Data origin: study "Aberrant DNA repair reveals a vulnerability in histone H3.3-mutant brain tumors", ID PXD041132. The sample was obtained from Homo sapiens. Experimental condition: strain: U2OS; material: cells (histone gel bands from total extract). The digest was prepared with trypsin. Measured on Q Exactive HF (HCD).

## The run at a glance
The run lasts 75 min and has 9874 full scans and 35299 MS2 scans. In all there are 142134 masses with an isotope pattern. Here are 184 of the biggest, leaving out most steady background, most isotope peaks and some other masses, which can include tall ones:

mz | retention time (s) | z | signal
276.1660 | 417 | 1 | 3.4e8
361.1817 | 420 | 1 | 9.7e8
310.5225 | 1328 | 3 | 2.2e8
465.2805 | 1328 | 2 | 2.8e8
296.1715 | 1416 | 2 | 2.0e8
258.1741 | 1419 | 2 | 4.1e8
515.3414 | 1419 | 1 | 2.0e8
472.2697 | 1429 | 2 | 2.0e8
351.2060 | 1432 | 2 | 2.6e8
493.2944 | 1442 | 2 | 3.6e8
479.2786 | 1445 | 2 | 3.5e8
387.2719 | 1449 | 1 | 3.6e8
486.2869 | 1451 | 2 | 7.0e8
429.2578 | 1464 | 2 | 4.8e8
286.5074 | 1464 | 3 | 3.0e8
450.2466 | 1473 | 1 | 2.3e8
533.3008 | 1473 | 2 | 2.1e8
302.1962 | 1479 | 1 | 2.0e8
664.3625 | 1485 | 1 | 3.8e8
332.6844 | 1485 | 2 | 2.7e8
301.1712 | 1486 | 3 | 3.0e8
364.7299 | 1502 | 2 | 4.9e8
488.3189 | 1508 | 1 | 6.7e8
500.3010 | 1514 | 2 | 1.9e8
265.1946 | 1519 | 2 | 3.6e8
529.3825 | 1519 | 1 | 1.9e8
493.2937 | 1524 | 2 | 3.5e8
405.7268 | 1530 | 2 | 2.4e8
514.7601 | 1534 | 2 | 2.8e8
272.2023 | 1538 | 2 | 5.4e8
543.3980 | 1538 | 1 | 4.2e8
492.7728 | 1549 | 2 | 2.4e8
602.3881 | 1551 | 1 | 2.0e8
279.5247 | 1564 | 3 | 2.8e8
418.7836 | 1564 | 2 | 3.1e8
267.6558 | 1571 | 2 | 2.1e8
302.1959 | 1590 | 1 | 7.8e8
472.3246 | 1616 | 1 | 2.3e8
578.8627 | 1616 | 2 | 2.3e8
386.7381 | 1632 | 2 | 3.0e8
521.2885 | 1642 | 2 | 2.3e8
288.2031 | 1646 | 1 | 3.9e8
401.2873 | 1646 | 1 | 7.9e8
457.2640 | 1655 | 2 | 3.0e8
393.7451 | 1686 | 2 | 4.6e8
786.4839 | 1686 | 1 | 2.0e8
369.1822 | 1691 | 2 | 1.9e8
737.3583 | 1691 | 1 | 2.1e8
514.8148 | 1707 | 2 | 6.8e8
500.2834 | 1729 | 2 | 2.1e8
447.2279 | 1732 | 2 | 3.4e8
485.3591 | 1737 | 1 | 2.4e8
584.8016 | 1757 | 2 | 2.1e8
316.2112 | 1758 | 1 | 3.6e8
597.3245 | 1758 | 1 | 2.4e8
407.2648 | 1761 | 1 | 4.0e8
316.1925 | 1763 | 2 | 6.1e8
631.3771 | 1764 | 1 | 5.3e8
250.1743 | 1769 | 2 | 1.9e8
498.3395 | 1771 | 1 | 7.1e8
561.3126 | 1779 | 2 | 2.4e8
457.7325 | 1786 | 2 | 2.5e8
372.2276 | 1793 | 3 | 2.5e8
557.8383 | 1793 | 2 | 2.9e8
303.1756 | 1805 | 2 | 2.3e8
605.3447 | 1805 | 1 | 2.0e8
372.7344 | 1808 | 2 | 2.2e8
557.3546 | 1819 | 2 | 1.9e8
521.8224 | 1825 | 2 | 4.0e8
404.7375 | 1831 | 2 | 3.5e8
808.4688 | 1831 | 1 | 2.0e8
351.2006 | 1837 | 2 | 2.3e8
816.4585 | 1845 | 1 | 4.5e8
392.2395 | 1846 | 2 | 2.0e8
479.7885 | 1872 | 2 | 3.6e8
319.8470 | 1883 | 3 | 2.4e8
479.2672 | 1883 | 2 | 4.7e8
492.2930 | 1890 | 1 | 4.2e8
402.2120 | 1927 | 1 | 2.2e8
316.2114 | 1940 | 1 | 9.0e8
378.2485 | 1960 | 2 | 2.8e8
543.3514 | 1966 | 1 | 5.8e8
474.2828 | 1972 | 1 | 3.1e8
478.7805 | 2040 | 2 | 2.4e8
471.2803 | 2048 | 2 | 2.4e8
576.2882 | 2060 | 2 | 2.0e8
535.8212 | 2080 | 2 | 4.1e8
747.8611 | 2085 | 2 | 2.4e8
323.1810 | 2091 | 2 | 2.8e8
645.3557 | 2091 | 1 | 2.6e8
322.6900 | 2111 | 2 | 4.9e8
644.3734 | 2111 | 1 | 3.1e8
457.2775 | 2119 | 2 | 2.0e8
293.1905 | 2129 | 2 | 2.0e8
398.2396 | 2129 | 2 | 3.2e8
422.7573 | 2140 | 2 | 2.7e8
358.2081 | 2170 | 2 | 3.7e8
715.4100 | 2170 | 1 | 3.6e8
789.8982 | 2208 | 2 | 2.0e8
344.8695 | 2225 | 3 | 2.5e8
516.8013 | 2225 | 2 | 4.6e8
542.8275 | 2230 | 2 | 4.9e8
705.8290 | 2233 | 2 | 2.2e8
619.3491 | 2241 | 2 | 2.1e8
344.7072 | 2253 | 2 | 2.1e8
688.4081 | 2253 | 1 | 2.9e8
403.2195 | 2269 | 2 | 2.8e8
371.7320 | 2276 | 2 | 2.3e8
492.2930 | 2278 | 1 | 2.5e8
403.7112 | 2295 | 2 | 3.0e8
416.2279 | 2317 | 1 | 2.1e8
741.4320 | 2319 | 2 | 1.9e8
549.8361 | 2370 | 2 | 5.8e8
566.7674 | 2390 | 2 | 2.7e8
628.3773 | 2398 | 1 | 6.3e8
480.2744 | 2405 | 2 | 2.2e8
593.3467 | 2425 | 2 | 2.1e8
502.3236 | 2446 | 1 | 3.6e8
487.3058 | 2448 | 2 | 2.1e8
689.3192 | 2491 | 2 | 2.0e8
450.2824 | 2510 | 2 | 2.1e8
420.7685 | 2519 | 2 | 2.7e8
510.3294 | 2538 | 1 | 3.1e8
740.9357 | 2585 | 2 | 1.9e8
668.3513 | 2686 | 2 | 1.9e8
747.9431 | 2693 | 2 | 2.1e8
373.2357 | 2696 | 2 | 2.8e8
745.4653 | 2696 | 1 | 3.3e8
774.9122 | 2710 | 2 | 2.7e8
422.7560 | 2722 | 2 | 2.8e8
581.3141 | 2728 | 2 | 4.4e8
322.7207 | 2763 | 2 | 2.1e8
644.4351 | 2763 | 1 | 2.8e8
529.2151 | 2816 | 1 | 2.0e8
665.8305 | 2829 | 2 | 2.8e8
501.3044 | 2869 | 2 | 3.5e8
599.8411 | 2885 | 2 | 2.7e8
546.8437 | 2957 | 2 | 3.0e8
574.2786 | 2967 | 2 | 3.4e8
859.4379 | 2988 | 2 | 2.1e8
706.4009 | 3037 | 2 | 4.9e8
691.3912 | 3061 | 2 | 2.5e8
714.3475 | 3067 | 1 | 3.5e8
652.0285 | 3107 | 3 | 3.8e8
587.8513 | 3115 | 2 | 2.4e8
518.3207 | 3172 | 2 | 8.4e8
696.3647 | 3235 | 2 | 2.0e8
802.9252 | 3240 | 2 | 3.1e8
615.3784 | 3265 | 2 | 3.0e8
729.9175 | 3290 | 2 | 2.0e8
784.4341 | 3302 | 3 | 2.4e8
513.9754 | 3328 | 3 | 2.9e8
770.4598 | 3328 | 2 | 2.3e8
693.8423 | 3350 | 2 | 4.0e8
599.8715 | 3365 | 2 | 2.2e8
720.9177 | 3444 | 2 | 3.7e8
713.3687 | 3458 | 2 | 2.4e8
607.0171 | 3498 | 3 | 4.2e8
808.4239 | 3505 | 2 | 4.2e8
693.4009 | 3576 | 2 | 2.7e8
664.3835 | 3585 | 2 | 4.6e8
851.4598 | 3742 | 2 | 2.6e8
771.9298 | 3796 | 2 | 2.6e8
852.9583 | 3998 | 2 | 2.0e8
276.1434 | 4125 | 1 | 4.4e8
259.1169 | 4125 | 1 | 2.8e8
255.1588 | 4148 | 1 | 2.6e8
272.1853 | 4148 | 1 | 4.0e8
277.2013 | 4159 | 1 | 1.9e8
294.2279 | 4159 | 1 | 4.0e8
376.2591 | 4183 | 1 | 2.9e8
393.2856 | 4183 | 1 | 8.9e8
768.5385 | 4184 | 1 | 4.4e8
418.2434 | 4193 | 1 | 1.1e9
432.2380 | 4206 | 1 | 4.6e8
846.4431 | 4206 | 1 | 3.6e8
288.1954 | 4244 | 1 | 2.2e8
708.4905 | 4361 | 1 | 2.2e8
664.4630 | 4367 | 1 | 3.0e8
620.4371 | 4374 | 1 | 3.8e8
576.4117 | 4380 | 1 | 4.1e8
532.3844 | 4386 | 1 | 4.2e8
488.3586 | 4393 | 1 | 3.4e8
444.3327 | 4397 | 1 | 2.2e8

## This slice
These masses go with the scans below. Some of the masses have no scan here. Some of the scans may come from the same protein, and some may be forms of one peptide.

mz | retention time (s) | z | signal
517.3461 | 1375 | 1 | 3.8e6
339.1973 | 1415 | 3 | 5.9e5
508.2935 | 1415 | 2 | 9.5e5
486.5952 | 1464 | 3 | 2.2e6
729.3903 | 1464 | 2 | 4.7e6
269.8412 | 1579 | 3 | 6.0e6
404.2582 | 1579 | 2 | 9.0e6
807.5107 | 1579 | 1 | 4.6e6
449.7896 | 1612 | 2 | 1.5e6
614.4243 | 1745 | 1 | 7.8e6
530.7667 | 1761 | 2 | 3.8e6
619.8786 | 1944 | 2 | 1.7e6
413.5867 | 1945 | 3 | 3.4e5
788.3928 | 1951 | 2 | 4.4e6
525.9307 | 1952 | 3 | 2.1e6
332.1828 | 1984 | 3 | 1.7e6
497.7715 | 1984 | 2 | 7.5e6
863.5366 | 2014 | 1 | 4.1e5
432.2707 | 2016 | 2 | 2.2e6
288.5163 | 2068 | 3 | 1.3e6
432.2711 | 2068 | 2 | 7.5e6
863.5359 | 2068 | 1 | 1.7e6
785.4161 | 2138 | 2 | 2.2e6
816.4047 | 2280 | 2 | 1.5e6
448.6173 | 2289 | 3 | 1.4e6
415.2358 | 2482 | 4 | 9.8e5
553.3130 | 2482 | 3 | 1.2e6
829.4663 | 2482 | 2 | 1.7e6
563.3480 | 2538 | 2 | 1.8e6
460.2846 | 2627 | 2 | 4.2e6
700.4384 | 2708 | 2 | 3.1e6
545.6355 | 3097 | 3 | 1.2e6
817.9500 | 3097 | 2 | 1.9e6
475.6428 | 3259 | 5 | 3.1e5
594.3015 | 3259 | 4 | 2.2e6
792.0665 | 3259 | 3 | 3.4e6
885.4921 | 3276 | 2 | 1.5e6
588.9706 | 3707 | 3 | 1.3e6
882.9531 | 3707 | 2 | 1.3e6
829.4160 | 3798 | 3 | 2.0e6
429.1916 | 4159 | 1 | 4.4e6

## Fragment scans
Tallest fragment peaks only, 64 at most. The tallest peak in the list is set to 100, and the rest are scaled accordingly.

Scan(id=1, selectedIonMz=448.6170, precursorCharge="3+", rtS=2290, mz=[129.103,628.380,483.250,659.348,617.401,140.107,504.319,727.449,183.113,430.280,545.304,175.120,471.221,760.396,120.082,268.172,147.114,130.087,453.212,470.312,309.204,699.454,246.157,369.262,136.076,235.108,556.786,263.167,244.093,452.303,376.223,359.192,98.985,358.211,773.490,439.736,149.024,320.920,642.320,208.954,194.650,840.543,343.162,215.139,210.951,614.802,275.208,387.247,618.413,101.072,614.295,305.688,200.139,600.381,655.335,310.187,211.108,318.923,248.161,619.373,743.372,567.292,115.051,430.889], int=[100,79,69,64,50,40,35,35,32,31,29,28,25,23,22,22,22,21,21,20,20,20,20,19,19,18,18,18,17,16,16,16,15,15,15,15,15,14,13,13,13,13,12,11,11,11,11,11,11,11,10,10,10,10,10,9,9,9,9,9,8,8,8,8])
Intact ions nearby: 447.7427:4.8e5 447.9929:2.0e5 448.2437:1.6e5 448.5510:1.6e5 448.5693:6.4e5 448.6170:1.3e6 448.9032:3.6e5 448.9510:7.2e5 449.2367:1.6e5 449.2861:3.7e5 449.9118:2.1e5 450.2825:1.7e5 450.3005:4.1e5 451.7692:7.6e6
Rank 1: RLVTTGVLKQTK
Match confidence: near certain, 99%
From: Histone H1.0 (H1-0, P07305)
Fragment matches: 147.114: y1, 248.161: y2, 376.223: y3, 504.319: y4, 617.401: y5, 309.204: y5^2+, 773.490: y7, 387.247: y7^2+, 369.262: b3, 470.312: b4, 628.380: b6, 727.449: b7, 840.543: b8, 129.103: y1-18, 130.087: y1-17, 358.211: y3-18, 359.192: y3-17, 600.381: y5-17, 452.303: b4-18, 305.688: b6-18^2+, 699.454: a7, 101.072: immonium Q

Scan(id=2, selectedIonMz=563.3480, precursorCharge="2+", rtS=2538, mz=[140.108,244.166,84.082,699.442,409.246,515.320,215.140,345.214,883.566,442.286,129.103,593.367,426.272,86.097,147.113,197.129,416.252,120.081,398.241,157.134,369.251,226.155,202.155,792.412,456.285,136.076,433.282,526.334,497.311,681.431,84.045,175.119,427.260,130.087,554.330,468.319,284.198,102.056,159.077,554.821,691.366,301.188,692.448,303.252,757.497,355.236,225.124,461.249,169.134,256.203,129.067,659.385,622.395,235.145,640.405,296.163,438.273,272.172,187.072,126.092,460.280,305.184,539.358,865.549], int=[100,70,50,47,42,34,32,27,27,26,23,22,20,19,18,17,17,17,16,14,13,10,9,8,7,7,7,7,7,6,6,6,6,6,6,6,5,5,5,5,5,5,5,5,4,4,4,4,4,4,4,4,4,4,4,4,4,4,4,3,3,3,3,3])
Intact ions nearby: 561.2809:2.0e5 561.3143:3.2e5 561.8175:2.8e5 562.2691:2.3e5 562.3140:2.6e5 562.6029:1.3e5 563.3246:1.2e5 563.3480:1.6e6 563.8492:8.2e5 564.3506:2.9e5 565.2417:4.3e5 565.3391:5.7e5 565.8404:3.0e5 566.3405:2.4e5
Rank 1: EIK(+56.03)K(+56.03)VATPK
Match confidence: very likely, 90%
From: Histone H1.0 (H1-0, P07305)
Fragment matches: 147.113: y1, 244.166: y2, 345.214: y3, 416.252: y4, 515.320: y5, 699.442: y6, 883.566: y7, 442.286: y7^2+, 427.260: b3, 129.103: y1-18, 130.087: y1-17, 226.155: y2-18, 398.241: y4-18, 497.311: y5-18, 681.431: y6-18, 865.549: y7-18, 433.282: y7-18^2+, 225.124: b2-18, 409.246: b3-18, 593.367: b4-18, 102.056: a1, 215.140: a2, 256.203: internal K(+56.03)V-28, 284.198: internal K(+56.03)V, 355.236: internal K(+56.03)VA, 369.251: internal K(+56.03)K(+56.03), 456.285: internal K(+56.03)VAT, 468.319: internal K(+56.03)K(+56.03)V, 539.358: internal K(+56.03)K(+56.03)VA, 84.045: immonium E-18, 84.082: immonium K-17, 86.097: immonium L/I

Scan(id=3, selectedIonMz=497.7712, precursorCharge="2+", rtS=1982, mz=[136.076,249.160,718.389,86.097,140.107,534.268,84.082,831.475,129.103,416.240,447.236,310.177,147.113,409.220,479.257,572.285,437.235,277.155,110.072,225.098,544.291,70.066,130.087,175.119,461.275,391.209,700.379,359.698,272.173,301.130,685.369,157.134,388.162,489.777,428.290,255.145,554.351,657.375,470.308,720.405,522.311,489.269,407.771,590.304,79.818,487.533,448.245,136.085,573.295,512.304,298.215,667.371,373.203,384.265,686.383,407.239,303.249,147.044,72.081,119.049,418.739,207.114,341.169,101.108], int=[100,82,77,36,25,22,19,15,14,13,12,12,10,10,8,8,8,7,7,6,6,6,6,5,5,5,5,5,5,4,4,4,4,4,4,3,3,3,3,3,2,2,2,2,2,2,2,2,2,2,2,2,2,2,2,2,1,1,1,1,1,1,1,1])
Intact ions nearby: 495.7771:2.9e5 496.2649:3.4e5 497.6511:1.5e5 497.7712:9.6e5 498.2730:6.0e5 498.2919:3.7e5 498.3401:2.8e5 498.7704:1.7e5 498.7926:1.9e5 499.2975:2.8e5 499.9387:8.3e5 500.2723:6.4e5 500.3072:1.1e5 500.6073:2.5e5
Rank 1: YIK(+56.03)SHYK
Match confidence: very likely, 90%
From: Histone H1.0 (H1-0, P07305)
Fragment matches: 147.113: y1, 310.177: y2, 447.236: y3, 534.268: y4, 718.389: y5, 359.698: y5^2+, 831.475: y6, 416.240: y6^2+, 277.155: b2, 461.275: b3, 685.369: b5, 129.103: y1-18, 130.087: y1-17, 700.379: y5-18, 407.239: y6-18^2+, 249.160: a2, 657.375: a5, 225.098: internal SH, 298.215: internal IK(+56.03), 301.130: internal HY, 388.162: internal SHY, 391.209: internal K(+56.03)SH-18, 409.220: internal K(+56.03)SH, 572.285: internal K(+56.03)SHY, 84.082: immonium K-17, 86.097: immonium L/I, 101.108: immonium K, 110.072: immonium H, 136.076: immonium Y

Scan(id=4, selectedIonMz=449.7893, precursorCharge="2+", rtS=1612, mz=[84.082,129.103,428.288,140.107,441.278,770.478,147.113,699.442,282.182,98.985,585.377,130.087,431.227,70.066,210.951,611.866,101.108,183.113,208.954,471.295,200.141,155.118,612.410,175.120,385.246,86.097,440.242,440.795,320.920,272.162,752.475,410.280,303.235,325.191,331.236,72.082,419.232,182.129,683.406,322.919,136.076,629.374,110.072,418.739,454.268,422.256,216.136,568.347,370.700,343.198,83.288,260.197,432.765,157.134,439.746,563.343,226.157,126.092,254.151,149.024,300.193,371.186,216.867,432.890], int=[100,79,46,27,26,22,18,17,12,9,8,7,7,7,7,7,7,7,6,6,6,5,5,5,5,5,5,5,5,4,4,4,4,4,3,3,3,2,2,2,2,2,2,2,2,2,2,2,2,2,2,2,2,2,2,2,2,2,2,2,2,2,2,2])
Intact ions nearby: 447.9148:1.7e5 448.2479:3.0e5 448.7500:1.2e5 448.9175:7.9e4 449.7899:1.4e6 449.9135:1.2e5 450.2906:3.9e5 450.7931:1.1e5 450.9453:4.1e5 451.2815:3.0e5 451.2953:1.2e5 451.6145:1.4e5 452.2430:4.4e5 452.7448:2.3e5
Rank 1: KASK(+56.03)PK(+56.03)K
Match confidence: very likely, 90%
From: Histone H1.0 (H1-0, P07305)
Fragment matches: 147.113: y1, 331.236: y2, 428.288: y3, 612.410: y4, 699.442: y5, 770.478: y6, 200.141: b2, 471.295: b4, 568.347: b5, 752.475: b6, 129.103: y1-18, 130.087: y1-17, 410.280: y3-18, 182.129: b2-18, 183.113: b2-17, 454.268: b4-17, 101.108: a1, 441.278: p-17^2+, 325.191: internal ASK(+56.03)-18, 343.198: internal ASK(+56.03), 70.066: immonium P, 84.082: immonium K-17

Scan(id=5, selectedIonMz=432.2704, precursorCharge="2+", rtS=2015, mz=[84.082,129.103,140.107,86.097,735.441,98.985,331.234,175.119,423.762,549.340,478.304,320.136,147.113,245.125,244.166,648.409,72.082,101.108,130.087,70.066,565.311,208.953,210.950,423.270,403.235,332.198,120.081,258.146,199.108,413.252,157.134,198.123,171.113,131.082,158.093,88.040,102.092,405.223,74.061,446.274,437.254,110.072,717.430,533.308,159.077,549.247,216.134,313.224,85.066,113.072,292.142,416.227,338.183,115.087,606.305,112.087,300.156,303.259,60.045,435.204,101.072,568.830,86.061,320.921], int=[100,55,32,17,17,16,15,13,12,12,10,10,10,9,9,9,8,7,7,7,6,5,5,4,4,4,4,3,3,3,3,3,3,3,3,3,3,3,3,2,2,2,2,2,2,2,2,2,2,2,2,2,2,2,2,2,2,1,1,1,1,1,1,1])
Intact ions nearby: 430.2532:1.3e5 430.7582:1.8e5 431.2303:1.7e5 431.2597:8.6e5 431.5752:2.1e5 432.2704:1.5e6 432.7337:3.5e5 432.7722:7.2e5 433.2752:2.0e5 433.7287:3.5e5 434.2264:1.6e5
Rank 1: KSVAFK(+56.03)K
Match confidence: very likely, 90%
From: Histone H1.0 (H1-0, P07305)
Fragment matches: 147.113: y1, 331.234: y2, 478.304: y3, 549.340: y4, 648.409: y5, 735.441: y6, 216.134: b2, 533.308: b5, 717.430: b6, 129.103: y1-18, 130.087: y1-17, 313.224: y2-18, 198.123: b2-18, 199.108: b2-17, 101.108: a1, 423.270: p-18^2+, 423.762: p-17^2+, 258.146: internal SVA, 403.235: internal AFK(+56.03), 60.045: immonium S, 72.082: immonium V, 84.082: immonium K-17, 120.081: immonium F

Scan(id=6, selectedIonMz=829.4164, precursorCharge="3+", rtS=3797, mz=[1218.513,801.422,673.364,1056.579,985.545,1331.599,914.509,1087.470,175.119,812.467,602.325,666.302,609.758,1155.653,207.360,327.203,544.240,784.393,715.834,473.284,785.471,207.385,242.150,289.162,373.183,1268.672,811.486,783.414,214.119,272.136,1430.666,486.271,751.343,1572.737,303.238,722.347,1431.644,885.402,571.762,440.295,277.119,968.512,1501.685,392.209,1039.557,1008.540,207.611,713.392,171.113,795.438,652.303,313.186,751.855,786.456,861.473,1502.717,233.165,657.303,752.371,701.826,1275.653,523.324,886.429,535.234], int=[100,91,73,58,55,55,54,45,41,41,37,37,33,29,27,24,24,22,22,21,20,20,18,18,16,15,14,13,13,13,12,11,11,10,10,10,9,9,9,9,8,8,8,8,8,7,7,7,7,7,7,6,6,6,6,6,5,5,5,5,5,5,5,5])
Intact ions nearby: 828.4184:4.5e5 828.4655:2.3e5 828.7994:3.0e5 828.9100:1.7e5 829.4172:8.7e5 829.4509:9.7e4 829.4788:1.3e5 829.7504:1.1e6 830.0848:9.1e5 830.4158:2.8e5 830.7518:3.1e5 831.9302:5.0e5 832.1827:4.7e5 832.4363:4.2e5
Rank 1: STDHPK(+56.03)YSDMIVAAIQAEK(+56.03)NR
Match confidence: very likely, 90%
From: Histone H1.0 (H1-0, P07305)
Fragment matches: 175.119: y1, 289.162: y2, 473.284: y3, 602.325: y4, 673.364: y5, 801.422: y6, 914.509: y7, 985.545: y8, 1056.579: y9, 1155.653: y10, 722.347: b6, 1087.470: b9, 544.240: b9^2+, 1218.513: b10, 609.758: b10^2+, 1331.599: b11, 666.302: b11^2+, 1430.666: b12, 715.834: b12^2+, 1572.737: b14, 272.136: y2-17, 783.414: y6-18, 784.393: y6-17, 392.209: y6-18^2+, 968.512: y8-17, 1039.557: y9-17, 535.234: b9-18^2+, 657.303: b11-18^2+, 171.113: internal VA, 242.150: internal IQ, 313.186: internal AIQ

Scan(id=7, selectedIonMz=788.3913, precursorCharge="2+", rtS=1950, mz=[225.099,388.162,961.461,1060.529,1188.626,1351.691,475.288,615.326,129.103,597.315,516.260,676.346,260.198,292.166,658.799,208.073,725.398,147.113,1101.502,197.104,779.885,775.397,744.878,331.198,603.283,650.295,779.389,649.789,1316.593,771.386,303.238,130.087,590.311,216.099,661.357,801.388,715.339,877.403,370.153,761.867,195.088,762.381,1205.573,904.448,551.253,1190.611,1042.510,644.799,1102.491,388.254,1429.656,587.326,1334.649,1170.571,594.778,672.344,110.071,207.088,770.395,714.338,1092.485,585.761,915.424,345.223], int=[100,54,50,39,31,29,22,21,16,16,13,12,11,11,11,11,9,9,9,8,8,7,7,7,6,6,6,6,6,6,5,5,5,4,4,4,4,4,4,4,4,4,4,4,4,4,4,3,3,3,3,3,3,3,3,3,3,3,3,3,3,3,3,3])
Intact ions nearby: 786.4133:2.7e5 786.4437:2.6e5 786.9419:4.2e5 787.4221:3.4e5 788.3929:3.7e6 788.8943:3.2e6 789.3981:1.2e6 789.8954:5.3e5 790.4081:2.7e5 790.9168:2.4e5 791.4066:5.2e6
Rank 1: SHYKVGENADSQIK
Match confidence: near certain, 99%
From: Histone H1.0 (H1-0, P07305)
Fragment matches: 147.113: y1, 260.198: y2, 388.254: y3, 475.288: y4, 590.311: y5, 661.357: y6, 775.397: y7, 904.448: y8, 961.461: y9, 1060.529: y10, 1188.626: y11, 1351.691: y12, 676.346: y12^2+, 744.878: y13^2+, 225.099: b2, 388.162: b3, 516.260: b4, 615.326: b5, 672.344: b6, 801.388: b7, 915.424: b8, 1101.502: b10, 551.253: b10^2+, 1316.593: b12, 658.799: b12^2+, 715.339: b13^2+, 129.103: y1-18, 130.087: y1-17, 1042.510: y10-18, 1334.649: y12-17, 207.088: b2-18, 370.153: b3-18, 597.315: b5-18, 585.761: b11-18^2+, 649.789: b12-18^2+, 197.104: a2, 779.389: p-18^2+, 779.885: p-17^2+, 216.099: internal SQ, 292.166: internal YK, 110.071: immonium H, 650.295: b12-18^2+ isotope

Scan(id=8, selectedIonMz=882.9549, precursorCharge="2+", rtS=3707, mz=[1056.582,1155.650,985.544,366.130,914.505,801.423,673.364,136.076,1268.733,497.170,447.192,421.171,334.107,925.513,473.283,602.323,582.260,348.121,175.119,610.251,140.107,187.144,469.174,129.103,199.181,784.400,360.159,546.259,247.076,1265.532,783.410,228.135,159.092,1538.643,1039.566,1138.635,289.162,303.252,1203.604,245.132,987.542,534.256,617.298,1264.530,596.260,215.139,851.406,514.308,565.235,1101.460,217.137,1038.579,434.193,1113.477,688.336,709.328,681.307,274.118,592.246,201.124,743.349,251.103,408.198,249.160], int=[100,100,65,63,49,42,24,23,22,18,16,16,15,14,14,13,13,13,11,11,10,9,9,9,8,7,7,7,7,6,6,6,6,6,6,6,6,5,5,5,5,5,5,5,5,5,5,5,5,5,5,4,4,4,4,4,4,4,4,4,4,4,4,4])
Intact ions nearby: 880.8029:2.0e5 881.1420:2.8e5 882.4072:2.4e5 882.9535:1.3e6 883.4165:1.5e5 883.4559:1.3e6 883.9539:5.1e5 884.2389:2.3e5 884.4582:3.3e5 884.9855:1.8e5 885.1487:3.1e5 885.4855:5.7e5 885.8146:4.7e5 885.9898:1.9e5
Compared with scan 6, this peptide measures about 721.33 Da lighter. The peaks in common include scan 6's y3, y4, y5, y6, y7, y8, y9 and y10. Shifted by that mass: that scan's b9 to 366.130 (b3 here), b10 to 497.170 (b4 here), b12 to 709.328 (b6 here).
Rank 1: YSDMIVAAIQAEK(+56.03)NR
Match confidence: very likely, 90%
From: Histone H1.0 (H1-0, P07305)
Fragment matches: 175.119: y1, 289.162: y2, 473.283: y3, 602.323: y4, 673.364: y5, 801.423: y6, 914.505: y7, 985.544: y8, 1056.582: y9, 1155.650: y10, 1268.733: y11, 251.103: b2, 366.130: b3, 497.170: b4, 610.251: b5, 709.328: b6, 783.410: y6-18, 784.400: y6-17, 1038.579: y9-18, 348.121: b3-18, 592.246: b5-18, 469.174: a4, 582.260: a5, 217.137: internal MI-28, 245.132: internal MI, 247.076: internal DM, 334.107: internal SDM, 360.159: internal DMI, 447.192: internal SDMI, 136.076: immonium Y

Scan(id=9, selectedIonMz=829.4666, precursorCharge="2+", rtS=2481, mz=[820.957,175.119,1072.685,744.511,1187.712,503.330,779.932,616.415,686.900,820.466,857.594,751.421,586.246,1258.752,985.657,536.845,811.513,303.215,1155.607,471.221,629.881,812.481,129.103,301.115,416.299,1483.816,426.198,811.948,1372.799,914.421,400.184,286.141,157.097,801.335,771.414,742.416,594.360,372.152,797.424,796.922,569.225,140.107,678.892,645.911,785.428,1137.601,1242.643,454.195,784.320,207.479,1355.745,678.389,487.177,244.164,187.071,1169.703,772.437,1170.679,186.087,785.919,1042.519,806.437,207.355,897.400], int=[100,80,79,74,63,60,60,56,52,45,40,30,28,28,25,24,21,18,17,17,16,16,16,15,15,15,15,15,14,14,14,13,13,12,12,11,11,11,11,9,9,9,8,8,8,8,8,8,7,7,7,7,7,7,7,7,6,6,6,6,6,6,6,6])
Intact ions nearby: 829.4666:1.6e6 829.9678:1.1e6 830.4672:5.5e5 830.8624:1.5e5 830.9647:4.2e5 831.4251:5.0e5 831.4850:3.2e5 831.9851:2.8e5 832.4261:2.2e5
Rank 1: VGENADSQIKLSIKR
Match confidence: near certain, 99%
From: Histone H1.0 (H1-0, P07305)
Fragment matches: 175.119: y1, 303.215: y2, 416.299: y3, 503.330: y4, 616.415: y5, 744.511: y6, 857.594: y7, 985.657: y8, 1072.685: y9, 536.845: y9^2+, 1187.712: y10, 594.360: y10^2+, 1258.752: y11, 629.881: y11^2+, 1372.799: y12, 686.900: y12^2+, 751.421: y13^2+, 779.932: y14^2+, 157.097: b2, 286.141: b3, 400.184: b4, 471.221: b5, 586.246: b6, 801.335: b8, 914.421: b9, 1042.519: b10, 1155.607: b11, 1242.643: b12, 1483.816: b14, 742.416: b14^2+, 1169.703: y10-18, 1170.679: y10-17, 678.389: y12-17^2+, 771.414: y14-17^2+, 454.195: b5-17, 569.225: b6-17, 784.320: b8-17, 897.400: b9-17, 1137.601: b11-18, 129.103: a2, 820.466: p-18^2+, 820.957: p-17^2+, 186.087: internal NA, 187.071: internal GE, 301.115: internal GEN, 372.152: internal GENA, 678.892: y12-17^2+ isotope

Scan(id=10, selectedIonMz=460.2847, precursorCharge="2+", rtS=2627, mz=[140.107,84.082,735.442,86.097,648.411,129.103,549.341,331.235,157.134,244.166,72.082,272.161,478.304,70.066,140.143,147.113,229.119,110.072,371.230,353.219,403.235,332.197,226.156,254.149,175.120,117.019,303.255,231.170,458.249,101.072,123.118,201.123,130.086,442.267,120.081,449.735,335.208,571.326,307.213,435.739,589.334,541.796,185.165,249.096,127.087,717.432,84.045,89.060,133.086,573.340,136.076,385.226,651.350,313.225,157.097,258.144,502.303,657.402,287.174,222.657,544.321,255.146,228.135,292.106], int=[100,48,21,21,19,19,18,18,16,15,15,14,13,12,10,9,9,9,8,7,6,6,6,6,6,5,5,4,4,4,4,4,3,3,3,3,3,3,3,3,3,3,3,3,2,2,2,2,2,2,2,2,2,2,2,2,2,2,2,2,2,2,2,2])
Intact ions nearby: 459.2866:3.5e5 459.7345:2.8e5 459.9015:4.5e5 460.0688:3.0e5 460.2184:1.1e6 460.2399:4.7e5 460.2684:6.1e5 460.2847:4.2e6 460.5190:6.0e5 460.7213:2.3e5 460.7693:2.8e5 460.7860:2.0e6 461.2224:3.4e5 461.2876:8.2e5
Compared with scan 5, this peptide measures about 56.03 Da heavier. Shared peaks include that scan's y1, y2, y3, y4, y5 and y6. Moved by the same mass: scan 5's b2 to 272.161, b5 to 589.334.
Rank 1: K(+56.03)SVAFK(+56.03)K
Match confidence: likely, 80%
Competing matches: (+56.03)-KSVAFK(+56.03)K (long shot, 10%)
The doubt is over which residue is modified.
From: Histone H1.0 (H1-0, P07305)
Fragment matches under the best match: 147.113: y1, 331.235: y2, 478.304: y3, 549.341: y4, 648.411: y5, 735.442: y6, 272.161: b2, 371.230: b3, 442.267: b4, 589.334: b5, 129.103: y1-18, 130.086: y1-17, 313.225: y2-18, 717.432: y6-18, 254.149: b2-18, 353.219: b3-18, 571.326: b5-18, 157.134: a1, 244.166: a2, 258.144: internal SVA, 403.235: internal AFK(+56.03), 502.303: internal VAFK(+56.03), 72.082: immonium V, 84.082: immonium K-17, 120.081: immonium F

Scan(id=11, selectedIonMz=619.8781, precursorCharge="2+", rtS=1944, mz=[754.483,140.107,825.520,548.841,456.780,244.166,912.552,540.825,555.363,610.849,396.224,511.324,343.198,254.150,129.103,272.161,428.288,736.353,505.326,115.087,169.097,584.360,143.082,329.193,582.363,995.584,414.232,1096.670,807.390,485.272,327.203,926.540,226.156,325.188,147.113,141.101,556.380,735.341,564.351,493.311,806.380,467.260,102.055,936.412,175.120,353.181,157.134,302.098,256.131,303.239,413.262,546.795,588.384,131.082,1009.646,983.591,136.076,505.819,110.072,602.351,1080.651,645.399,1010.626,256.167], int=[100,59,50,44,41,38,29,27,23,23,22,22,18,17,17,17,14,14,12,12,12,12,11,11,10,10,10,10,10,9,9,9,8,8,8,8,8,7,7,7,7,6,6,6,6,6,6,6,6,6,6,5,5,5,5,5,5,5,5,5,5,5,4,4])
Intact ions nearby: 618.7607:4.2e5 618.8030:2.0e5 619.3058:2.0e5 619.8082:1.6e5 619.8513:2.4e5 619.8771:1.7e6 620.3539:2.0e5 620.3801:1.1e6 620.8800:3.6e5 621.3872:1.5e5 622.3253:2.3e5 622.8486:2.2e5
Rank 1: AASK(+56.03)APTKK(+56.03)PK
Match confidence: very likely, 90%
From: Histone H1.0 (H1-0, P07305)
Fragment matches: 147.113: y1, 244.166: y2, 428.288: y3, 556.380: y4, 754.483: y6, 825.520: y7, 413.262: y7^2+, 1009.646: y8, 505.326: y8^2+, 1096.670: y9, 548.841: y9^2+, 584.360: y10^2+, 143.082: b2, 414.232: b4, 485.272: b5, 995.584: b9, 129.103: y1-18, 226.156: y2-18, 396.224: b4-18, 467.260: b5-18, 115.087: a2, 141.101: internal AP-28, 169.097: internal AP, 254.150: internal SK(+56.03)-18, 256.167: internal K(+56.03)A, 272.161: internal SK(+56.03), 325.188: internal ASK(+56.03)-18, 327.203: internal PTK, 343.198: internal ASK(+56.03), 511.324: internal PTKK(+56.03)

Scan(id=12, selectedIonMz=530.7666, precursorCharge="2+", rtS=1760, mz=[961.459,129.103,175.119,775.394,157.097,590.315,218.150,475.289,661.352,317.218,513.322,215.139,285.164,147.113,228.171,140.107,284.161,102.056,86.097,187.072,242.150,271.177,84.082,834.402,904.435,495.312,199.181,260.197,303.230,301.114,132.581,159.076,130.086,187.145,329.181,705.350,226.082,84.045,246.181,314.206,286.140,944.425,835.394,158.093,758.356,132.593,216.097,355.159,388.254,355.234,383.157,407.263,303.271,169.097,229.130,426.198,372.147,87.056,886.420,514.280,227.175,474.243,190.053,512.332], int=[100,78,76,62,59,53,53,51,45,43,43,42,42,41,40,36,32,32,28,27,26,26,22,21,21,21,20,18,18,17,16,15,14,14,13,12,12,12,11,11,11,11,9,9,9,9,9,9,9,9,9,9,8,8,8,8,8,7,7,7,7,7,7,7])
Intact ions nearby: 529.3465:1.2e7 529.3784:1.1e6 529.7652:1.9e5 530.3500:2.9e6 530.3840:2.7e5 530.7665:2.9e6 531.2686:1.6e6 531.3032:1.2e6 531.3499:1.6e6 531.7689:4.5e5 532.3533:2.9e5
Against scan 7, the neutral mass is about 515.25 Da lighter. The peaks in common include scan 7's y2, y3, y4, y5, y6, y7, y8 and y9. Shifted by that mass: that scan's b6 to 157.097 (b2 here), b7 to 286.140 (b3 here).
Rank 1: VGENADSQIK
Match confidence: near certain, 99%
From: Histone H1.0 (H1-0, P07305)
Fragment matches: 147.113: y1, 260.197: y2, 388.254: y3, 475.289: y4, 590.315: y5, 661.352: y6, 775.394: y7, 904.435: y8, 961.459: y9, 157.097: b2, 286.140: b3, 130.086: y1-17, 886.420: y8-18, 944.425: y9-17, 383.157: b4-17, 129.103: a2, 159.076: internal GE-28, 187.072: internal GE, 216.097: internal SQ, 242.150: internal QI, 301.114: internal GEN, 329.181: internal SQI, 84.045: immonium E-18, 84.082: immonium K-17, 86.097: immonium L/I, 87.056: immonium N, 102.056: immonium E

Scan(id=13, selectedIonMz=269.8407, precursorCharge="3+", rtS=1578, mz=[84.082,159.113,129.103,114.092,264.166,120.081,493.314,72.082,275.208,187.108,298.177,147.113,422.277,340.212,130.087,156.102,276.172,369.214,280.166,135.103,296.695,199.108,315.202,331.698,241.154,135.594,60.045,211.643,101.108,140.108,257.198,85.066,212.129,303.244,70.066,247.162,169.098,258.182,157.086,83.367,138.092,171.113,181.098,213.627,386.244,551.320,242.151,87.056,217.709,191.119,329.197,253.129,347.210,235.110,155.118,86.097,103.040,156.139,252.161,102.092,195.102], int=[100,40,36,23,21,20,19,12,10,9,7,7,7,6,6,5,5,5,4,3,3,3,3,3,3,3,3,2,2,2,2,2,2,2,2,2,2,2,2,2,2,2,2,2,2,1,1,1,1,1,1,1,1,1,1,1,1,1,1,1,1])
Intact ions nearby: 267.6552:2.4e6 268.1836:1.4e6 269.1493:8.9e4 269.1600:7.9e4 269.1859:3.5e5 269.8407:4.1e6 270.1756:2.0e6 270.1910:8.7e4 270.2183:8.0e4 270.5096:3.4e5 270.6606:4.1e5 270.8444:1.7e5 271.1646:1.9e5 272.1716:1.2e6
Compared with scan 5, the neutral mass is about 56.03 Da lighter. Shared peaks include scan 5's y1. Moved by the same mass: that scan's y2 to 275.208, y3 to 422.277, y4 to 493.314.
Rank 1: KSVAFKK
Match confidence: near certain, 99%
From: Histone H1.0 (H1-0, P07305)
Fragment matches: 147.113: y1, 275.208: y2, 422.277: y3, 211.643: y3^2+, 493.314: y4, 247.162: y4^2+, 296.695: y5^2+, 340.212: y6^2+, 315.202: b3, 386.244: b4, 129.103: y1-18, 130.087: y1-17, 257.198: y2-18, 258.182: y2-17, 331.698: y6-17^2+, 199.108: b2-17, 298.177: b3-17, 369.214: b4-17, 101.108: a1, 264.166: p-17^3+, 347.210: internal AFK, 60.045: immonium S, 72.082: immonium V, 84.082: immonium K-17, 120.081: immonium F

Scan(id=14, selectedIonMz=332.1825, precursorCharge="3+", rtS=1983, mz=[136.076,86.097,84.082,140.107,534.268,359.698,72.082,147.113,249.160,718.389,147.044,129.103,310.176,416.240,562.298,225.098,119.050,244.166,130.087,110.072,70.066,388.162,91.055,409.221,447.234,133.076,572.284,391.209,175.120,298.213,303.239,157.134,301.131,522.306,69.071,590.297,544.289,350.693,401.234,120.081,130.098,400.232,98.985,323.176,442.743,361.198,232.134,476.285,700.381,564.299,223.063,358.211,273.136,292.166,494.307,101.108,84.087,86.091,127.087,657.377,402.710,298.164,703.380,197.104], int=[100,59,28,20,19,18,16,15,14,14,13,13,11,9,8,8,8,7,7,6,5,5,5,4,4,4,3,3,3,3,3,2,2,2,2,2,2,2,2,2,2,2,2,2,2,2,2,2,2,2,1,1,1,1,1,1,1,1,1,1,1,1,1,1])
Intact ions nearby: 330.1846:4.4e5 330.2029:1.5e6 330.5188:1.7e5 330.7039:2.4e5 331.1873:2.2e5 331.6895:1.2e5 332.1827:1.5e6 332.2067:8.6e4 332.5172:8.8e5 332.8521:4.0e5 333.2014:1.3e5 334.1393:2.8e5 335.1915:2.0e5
Same neutral mass as scan 3, in a different charge state and at about the same time. Recurring here: scan 3's y1, y2, y3, y4, y5, y5^2+ and y6^2+.
Rank 1: YIK(+56.03)SHYK
Match confidence: very likely, 85%
From: Histone H1.0 (H1-0, P07305)
Fragment matches: 147.113: y1, 310.176: y2, 447.234: y3, 534.268: y4, 718.389: y5, 359.698: y5^2+, 416.240: y6^2+, 129.103: y1-18, 130.087: y1-17, 292.166: y2-18, 700.381: y5-18, 350.693: y5-18^2+, 249.160: a2, 197.104: internal SH-28, 225.098: internal SH, 273.136: internal HY-28, 298.213: internal IK(+56.03), 301.131: internal HY, 388.162: internal SHY, 391.209: internal K(+56.03)SH-18, 409.221: internal K(+56.03)SH, 522.306: internal IK(+56.03)SH, 572.284: internal K(+56.03)SHY, 84.082: immonium K-17, 86.097: immonium L/I, 101.108: immonium K, 110.072: immonium H, 136.076: immonium Y

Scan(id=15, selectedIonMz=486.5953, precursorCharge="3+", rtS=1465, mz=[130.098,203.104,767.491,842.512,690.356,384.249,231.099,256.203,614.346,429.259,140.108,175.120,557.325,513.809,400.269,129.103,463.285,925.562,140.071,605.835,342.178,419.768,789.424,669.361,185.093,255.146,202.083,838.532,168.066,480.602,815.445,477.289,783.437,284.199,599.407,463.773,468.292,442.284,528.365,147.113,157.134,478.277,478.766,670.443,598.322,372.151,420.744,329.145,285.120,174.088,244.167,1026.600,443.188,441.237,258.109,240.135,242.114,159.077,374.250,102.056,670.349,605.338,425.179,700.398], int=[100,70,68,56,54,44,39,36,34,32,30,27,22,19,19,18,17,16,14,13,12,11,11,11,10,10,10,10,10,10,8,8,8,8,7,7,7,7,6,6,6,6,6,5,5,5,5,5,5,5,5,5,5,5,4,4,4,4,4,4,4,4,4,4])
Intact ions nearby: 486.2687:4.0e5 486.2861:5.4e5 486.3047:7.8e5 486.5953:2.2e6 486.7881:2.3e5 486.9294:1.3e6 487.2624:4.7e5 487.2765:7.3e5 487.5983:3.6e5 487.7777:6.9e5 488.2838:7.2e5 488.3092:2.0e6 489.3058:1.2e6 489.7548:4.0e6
Rank 1: TENSTSAPAAKPKR
Match confidence: near certain, 99%
From: Histone H1.0 (H1-0, P07305)
Fragment matches: 175.120: y1, 400.269: y3, 528.365: y4, 599.407: y5, 670.443: y6, 767.491: y7, 384.249: y7^2+, 838.532: y8, 419.768: y8^2+, 925.562: y9, 463.285: y9^2+, 513.809: y10^2+, 557.325: y11^2+, 614.346: y12^2+, 231.099: b2, 605.338: y12-18^2+, 605.835: y12-17^2+, 670.349: y13-17^2+, 203.104: a2, 159.077: internal SA, 174.088: internal NS-28, 202.083: internal NS, 240.135: internal APA, 102.056: immonium E

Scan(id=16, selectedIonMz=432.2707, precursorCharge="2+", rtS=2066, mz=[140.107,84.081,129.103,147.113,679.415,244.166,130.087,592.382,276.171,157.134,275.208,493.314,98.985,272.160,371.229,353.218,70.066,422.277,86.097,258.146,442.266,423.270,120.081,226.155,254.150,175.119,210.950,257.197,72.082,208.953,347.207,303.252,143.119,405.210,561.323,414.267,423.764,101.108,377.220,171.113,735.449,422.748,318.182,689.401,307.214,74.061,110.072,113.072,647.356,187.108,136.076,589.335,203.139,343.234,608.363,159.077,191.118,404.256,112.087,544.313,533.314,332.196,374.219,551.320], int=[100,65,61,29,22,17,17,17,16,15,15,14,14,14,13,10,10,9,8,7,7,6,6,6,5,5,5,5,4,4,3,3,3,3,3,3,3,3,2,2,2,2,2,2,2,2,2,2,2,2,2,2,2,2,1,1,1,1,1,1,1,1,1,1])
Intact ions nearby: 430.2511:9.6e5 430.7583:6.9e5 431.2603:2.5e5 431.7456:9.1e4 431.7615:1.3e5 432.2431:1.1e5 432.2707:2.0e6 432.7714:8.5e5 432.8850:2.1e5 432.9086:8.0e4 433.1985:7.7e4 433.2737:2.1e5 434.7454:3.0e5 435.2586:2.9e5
Against scan 13, the neutral mass is about 56.03 Da heavier. The peaks in common include scan 13's y1, y2, y3 and y4. Moved by the same mass: that scan's b3 to 371.229, b4 to 442.266.
Rank 1: K(+56.03)SVAFKK
Match confidence: very likely, 85%
Competing matches: (+56.03)-KSVAFKK (long shot, 5%)
The doubt is over which residue is modified.
From: Histone H1.0 (H1-0, P07305)
Fragment matches under the best match: 147.113: y1, 275.208: y2, 422.277: y3, 493.314: y4, 592.382: y5, 679.415: y6, 272.160: b2, 371.229: b3, 442.266: b4, 589.335: b5, 129.103: y1-18, 130.087: y1-17, 257.197: y2-18, 254.150: b2-18, 353.218: b3-18, 157.134: a1, 244.166: a2, 343.234: a3, 423.270: p-18^2+, 258.146: internal SVA, 318.182: internal VAF, 347.207: internal AFK, 405.210: internal SVAF, 72.082: immonium V, 84.081: immonium K-17, 101.108: immonium K, 120.081: immonium F

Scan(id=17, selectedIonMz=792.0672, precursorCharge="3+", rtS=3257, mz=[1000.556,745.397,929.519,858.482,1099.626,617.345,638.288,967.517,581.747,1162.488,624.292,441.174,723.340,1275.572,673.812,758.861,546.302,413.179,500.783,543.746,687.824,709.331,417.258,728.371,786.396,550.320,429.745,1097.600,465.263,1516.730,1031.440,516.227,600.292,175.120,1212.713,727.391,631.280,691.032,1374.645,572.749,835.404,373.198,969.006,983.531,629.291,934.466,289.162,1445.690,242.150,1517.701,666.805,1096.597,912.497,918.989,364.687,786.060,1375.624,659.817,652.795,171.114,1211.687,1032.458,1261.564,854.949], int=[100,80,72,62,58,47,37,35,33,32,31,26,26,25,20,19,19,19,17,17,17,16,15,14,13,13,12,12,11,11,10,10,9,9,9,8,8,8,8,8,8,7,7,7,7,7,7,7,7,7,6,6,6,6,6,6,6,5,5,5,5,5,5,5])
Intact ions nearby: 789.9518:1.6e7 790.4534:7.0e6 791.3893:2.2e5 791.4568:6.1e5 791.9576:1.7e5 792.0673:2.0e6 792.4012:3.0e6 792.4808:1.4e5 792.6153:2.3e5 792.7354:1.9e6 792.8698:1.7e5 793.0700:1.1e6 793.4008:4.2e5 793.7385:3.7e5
Rank 1: STDHPKYSDMIVAAIQAEKNR
Match confidence: near certain, 99%
From: Histone H1.0 (H1-0, P07305)
Fragment matches: 175.120: y1, 289.162: y2, 417.258: y3, 546.302: y4, 617.345: y5, 745.397: y6, 858.482: y7, 429.745: y7^2+, 929.519: y8, 465.263: y8^2+, 1000.556: y9, 500.783: y9^2+, 1099.626: y10, 550.320: y10^2+, 1212.713: y11, 854.949: y15^2+, 918.989: y16^2+, 967.517: y17^2+, 691.032: y18^3+, 441.174: b4, 1031.440: b9, 516.227: b9^2+, 1162.488: b10, 581.747: b10^2+, 1275.572: b11, 638.288: b11^2+, 1374.645: b12, 687.824: b12^2+, 1445.690: b13, 723.340: b13^2+, 1516.730: b14, 758.861: b14^2+, 727.391: y6-18, 728.371: y6-17, 364.687: y6-17^2+, 912.497: y8-17, 983.531: y9-17, 629.291: b11-18^2+, 413.179: a4, 786.060: p-18^3+, 786.396: p-17^3+, 171.114: internal VA, 242.150: internal IQ

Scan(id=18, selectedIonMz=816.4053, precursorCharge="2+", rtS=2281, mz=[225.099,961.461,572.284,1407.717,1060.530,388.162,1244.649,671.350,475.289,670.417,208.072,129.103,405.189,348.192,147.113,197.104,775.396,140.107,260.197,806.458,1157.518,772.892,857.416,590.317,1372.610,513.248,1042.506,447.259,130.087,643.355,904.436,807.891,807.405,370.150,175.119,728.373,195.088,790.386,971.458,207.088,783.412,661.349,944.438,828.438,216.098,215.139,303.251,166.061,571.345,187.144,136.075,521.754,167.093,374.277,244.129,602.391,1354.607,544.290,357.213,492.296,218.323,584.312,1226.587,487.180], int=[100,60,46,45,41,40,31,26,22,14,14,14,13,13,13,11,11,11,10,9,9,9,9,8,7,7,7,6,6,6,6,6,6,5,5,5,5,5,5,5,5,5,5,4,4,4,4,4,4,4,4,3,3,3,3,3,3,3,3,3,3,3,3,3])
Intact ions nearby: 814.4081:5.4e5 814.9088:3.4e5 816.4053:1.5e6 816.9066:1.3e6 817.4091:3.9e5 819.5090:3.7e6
Compared with scan 7, this peptide measures about 56.03 Da heavier. The peaks in common include that scan's y2, y4, y5, y6, y7, y8, y9 and y10. Shifted by that mass: scan 7's b4 to 572.284, b5 to 671.350, b6 to 728.373, b7 to 857.416, b8 to 971.458.
Rank 1: SHYK(+56.03)VGENADSQIK
Match confidence: very likely, 90%
From: Histone H1.0 (H1-0, P07305)
Fragment matches: 147.113: y1, 260.197: y2, 475.289: y4, 590.317: y5, 661.349: y6, 775.396: y7, 904.436: y8, 961.461: y9, 1060.530: y10, 1244.649: y11, 1407.717: y12, 772.892: y13^2+, 225.099: b2, 388.162: b3, 572.284: b4, 671.350: b5, 728.373: b6, 857.416: b7, 971.458: b8, 1042.506: b9, 521.754: b9^2+, 1157.518: b10, 1372.610: b12, 129.103: y1-18, 130.087: y1-17, 944.438: y9-17, 207.088: b2-18, 370.150: b3-18, 1354.607: b12-18, 197.104: a2, 544.290: a4, 643.355: a5, 807.405: p-18^2+, 807.891: p-17^2+, 216.098: internal SQ, 348.192: internal YK(+56.03), 447.259: internal YK(+56.03)V, 136.075: immonium Y

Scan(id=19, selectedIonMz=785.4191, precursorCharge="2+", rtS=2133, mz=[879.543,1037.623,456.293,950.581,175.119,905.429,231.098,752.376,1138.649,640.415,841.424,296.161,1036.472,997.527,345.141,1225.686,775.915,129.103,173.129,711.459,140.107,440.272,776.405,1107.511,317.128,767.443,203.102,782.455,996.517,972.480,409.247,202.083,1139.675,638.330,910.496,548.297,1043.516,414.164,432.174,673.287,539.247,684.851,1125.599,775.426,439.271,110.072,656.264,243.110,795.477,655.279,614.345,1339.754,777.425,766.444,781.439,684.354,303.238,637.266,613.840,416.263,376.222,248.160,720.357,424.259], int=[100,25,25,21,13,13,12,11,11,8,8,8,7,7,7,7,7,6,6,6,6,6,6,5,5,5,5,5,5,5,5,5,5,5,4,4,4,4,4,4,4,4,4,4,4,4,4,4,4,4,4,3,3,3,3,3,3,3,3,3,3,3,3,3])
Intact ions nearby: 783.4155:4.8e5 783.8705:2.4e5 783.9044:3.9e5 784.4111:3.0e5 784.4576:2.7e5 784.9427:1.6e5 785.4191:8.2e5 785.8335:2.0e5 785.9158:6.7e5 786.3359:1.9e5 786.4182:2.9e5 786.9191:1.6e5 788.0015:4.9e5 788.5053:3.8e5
Against scan 15, this peptide measures about 112.06 Da heavier. Shared peaks include that scan's b2 and y1. Shifted by that mass, divided by the ion's charge: that scan's y4 to 640.415, y5 to 711.459, y7 to 879.543, y7^2+ to 440.272, y8 to 950.581.
Rank 1: TENSTSAPAAK(+56.03)PK(+56.03)R
Match confidence: very likely, 90%
From: Histone H1.0 (H1-0, P07305)
Fragment matches: 175.119: y1, 456.293: y3, 640.415: y4, 711.459: y5, 879.543: y7, 440.272: y7^2+, 950.581: y8, 1225.686: y11, 231.098: b2, 345.141: b3, 432.174: b4, 439.271: y3-17, 414.164: b4-18, 673.287: b7-18, 203.102: a2, 776.405: p-18^2+, 202.083: internal NS, 424.259: internal PAAK(+56.03)

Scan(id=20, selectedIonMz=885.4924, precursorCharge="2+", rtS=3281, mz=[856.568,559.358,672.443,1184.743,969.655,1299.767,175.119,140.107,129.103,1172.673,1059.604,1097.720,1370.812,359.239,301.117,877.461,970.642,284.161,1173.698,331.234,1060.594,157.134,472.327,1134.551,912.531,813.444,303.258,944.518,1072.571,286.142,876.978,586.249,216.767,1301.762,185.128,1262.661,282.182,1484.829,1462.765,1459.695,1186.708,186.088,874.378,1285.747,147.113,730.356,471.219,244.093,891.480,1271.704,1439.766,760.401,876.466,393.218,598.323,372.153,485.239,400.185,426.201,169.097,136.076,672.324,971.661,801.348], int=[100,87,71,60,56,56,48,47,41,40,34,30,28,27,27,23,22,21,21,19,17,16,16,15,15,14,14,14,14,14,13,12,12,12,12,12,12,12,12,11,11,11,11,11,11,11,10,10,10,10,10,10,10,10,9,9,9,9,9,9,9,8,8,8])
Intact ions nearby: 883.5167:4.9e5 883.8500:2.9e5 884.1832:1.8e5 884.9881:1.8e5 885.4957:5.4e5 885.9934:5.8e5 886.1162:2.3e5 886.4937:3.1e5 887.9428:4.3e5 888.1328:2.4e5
Relative to scan 9, this peptide measures about 112.05 Da heavier. The peaks in common include that scan's b3, b4, b5, b6, b8 and y1. Moved by the same mass: scan 9's y6 to 856.568, y7 to 969.655, y8 to 1097.720, y9 to 1184.743, y10 to 1299.767.
Rank 1: VGENADSQIK(+56.03)LSIK(+56.03)R
Match confidence: very likely, 90%
From: Histone H1.0 (H1-0, P07305)
Fragment matches: 175.119: y1, 359.239: y2, 472.327: y3, 559.358: y4, 672.443: y5, 856.568: y6, 969.655: y7, 1097.720: y8, 1184.743: y9, 1299.767: y10, 1370.812: y11, 1484.829: y12, 286.142: b3, 400.185: b4, 471.219: b5, 586.249: b6, 801.348: b8, 129.103: a2, 876.978: p-17^2+, 186.088: internal NA, 244.093: internal EN, 301.117: internal GEN, 372.153: internal GENA

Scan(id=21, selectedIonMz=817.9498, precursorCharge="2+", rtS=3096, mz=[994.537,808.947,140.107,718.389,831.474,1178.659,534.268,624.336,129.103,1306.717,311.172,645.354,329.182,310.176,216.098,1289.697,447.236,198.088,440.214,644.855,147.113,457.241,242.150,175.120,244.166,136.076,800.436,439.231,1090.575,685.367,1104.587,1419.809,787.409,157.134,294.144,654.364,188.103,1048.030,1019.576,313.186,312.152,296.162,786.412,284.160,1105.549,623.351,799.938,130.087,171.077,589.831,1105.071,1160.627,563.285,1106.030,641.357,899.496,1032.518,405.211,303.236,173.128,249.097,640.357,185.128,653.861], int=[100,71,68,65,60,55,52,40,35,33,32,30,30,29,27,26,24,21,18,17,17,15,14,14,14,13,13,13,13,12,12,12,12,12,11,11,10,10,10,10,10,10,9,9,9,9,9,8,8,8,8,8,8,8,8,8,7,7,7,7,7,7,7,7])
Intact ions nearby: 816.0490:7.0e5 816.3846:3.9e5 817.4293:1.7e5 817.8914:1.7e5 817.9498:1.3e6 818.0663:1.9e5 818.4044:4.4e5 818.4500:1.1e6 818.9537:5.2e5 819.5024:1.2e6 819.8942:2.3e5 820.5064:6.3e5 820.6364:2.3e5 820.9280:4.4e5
Relative to scan 3, the neutral mass is about 640.36 Da heavier. Recurring here: that scan's y1, y2, y3, y4, y5 and y6.
Rank 1: QSIQK(+56.03)YIK(+56.03)SHYK
Match confidence: very likely, 90%
From: Histone H1.0 (H1-0, P07305)
Fragment matches: 147.113: y1, 310.176: y2, 447.236: y3, 534.268: y4, 718.389: y5, 831.474: y6, 994.537: y7, 1178.659: y8, 589.831: y8^2+, 1306.717: y9, 653.861: y9^2+, 1419.809: y10, 216.098: b2, 329.182: b3, 457.241: b4, 641.357: b5, 129.103: y1-18, 130.087: y1-17, 1289.697: y9-17, 644.855: y9-18^2+, 645.354: y9-17^2+, 198.088: b2-18, 311.172: b3-18, 312.152: b3-17, 439.231: b4-18, 440.214: b4-17, 623.351: b5-18, 624.336: b5-17, 786.412: b6-18, 899.496: b7-18, 654.364: b10-18^2+, 188.103: a2, 808.947: p-18^2+, 242.150: internal IQ, 313.186: internal QK(+56.03), 136.076: immonium Y

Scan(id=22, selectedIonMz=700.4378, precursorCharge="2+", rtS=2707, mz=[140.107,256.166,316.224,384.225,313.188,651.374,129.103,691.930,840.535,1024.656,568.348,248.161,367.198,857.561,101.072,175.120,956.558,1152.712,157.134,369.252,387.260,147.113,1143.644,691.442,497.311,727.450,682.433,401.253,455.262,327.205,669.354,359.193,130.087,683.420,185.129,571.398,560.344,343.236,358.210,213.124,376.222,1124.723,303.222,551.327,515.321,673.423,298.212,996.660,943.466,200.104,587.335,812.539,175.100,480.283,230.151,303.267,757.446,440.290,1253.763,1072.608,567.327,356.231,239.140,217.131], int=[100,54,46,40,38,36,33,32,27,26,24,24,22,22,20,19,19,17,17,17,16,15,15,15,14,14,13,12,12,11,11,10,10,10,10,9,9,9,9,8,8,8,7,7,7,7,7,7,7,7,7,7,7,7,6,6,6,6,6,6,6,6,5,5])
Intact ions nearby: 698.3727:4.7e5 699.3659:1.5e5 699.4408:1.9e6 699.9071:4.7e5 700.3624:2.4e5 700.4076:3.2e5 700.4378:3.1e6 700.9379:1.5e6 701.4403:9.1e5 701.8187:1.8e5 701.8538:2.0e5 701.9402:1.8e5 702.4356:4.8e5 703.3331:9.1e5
Rank 1: RLVTTGVLK(+56.03)QTK
Match confidence: toss-up, 40%
From: Histone H1.0 (H1-0, P07305), if the peptide is right
Fragment matches: 147.113: y1, 248.161: y2, 376.222: y3, 560.344: y4, 673.423: y5, 727.450: b7, 840.535: b8, 1024.656: b9, 1152.712: b10, 1253.763: b11, 129.103: y1-18, 130.087: y1-17, 230.151: y2-18, 358.210: y3-18, 359.193: y3-17, 568.348: b10-17^2+, 812.539: a8, 996.660: a9, 1124.723: a10, 691.930: p-17^2+, 101.072: immonium Q

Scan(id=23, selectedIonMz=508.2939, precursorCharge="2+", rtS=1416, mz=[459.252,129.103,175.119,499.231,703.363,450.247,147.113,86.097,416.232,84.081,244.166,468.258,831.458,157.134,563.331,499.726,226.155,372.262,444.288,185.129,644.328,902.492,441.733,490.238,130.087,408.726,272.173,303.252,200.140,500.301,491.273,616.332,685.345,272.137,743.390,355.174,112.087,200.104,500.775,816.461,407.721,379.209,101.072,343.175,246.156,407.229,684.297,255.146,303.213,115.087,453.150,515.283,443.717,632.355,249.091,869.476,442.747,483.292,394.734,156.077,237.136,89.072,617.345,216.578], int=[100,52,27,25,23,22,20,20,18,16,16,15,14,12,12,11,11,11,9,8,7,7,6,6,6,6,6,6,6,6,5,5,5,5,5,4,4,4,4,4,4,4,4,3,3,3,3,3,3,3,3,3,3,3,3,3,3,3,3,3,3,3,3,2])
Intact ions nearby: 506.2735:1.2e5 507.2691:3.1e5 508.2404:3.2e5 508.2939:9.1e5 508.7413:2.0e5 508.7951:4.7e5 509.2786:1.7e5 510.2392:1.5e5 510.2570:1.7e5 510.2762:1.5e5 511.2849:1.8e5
Rank 1: LAKSDEPKK
Match confidence: near certain, 98%
From: Histone H1.0 (H1-0, P07305)
Fragment matches: 147.113: y1, 372.262: y3, 616.332: y5, 703.363: y6, 831.458: y7, 416.232: y7^2+, 902.492: y8, 185.129: b2, 515.283: b5, 644.328: b6, 869.476: b8, 129.103: y1-18, 130.087: y1-17, 483.292: y4-18, 685.345: y6-18, 343.175: y6-18^2+, 407.229: y7-18^2+, 407.721: y7-17^2+, 442.747: y8-18^2+, 157.134: a2, 84.081: immonium K-17, 86.097: immonium L/I

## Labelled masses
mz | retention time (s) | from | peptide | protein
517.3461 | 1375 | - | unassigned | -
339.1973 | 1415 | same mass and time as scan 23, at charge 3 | LAKSDEPKK | H1-0
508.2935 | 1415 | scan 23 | LAKSDEPKK | H1-0
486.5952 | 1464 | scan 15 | TENSTSAPAAKPKR | H1-0
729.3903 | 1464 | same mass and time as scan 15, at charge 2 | TENSTSAPAAKPKR | H1-0
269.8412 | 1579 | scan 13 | KSVAFKK | H1-0
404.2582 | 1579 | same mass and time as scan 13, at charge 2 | KSVAFKK | H1-0
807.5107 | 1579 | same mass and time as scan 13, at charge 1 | KSVAFKK | H1-0
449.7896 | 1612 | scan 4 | KASK(+56.03)PK(+56.03)K | H1-0
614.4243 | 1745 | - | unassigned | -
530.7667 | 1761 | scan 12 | VGENADSQIK | H1-0
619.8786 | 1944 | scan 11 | AASK(+56.03)APTKK(+56.03)PK | H1-0
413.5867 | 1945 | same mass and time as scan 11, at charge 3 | AASK(+56.03)APTKK(+56.03)PK | H1-0
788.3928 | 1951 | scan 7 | SHYKVGENADSQIK | H1-0
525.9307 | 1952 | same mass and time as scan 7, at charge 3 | SHYKVGENADSQIK | H1-0
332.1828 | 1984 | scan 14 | YIK(+56.03)SHYK | H1-0
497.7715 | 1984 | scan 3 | YIK(+56.03)SHYK | H1-0
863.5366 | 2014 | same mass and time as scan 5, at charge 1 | KSVAFK(+56.03)K | H1-0
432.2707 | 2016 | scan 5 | KSVAFK(+56.03)K | H1-0
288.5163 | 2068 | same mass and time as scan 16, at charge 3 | K(+56.03)SVAFKK (site uncertain) | H1-0
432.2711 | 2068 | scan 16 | K(+56.03)SVAFKK (site uncertain) | H1-0
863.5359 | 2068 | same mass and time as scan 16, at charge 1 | K(+56.03)SVAFKK (site uncertain) | H1-0
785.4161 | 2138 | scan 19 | TENSTSAPAAK(+56.03)PK(+56.03)R | H1-0
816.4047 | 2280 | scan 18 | SHYK(+56.03)VGENADSQIK | H1-0
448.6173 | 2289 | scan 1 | RLVTTGVLKQTK | H1-0
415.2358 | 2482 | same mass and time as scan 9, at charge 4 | VGENADSQIKLSIKR | H1-0
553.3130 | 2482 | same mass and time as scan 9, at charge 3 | VGENADSQIKLSIKR | H1-0
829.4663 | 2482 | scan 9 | VGENADSQIKLSIKR | H1-0
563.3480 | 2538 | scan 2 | EIK(+56.03)K(+56.03)VATPK | H1-0
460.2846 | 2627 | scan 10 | K(+56.03)SVAFK(+56.03)K (site uncertain) | H1-0
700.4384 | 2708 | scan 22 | RLVTTGVLK(+56.03)QTK (only a guess) | H1-0, if the peptide is right
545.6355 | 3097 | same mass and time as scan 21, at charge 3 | QSIQK(+56.03)YIK(+56.03)SHYK | H1-0
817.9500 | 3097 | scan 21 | QSIQK(+56.03)YIK(+56.03)SHYK | H1-0
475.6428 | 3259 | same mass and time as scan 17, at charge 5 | STDHPKYSDMIVAAIQAEKNR | H1-0
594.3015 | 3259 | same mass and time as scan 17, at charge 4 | STDHPKYSDMIVAAIQAEKNR | H1-0
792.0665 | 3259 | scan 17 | STDHPKYSDMIVAAIQAEKNR | H1-0
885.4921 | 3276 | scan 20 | VGENADSQIK(+56.03)LSIK(+56.03)R | H1-0
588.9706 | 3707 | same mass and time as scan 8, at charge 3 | YSDMIVAAIQAEK(+56.03)NR | H1-0
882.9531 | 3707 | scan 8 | YSDMIVAAIQAEK(+56.03)NR | H1-0
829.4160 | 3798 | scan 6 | STDHPK(+56.03)YSDMIVAAIQAEK(+56.03)NR | H1-0
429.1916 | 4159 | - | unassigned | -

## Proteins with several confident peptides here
- Scans 1, 2, 3, 4, 5, 6, 7, 8, 9, 10, 11, 12, 13, 14, 15, 16, 17, 18, 19, 20, 21 and 23: 14 peptides of Histone H1.0 (H1-0, P07305). These scans cover residues 2-15, 22-42, 48-85, 95-109 and 113-139 of its 194 residues. Scan 22 may belong here too.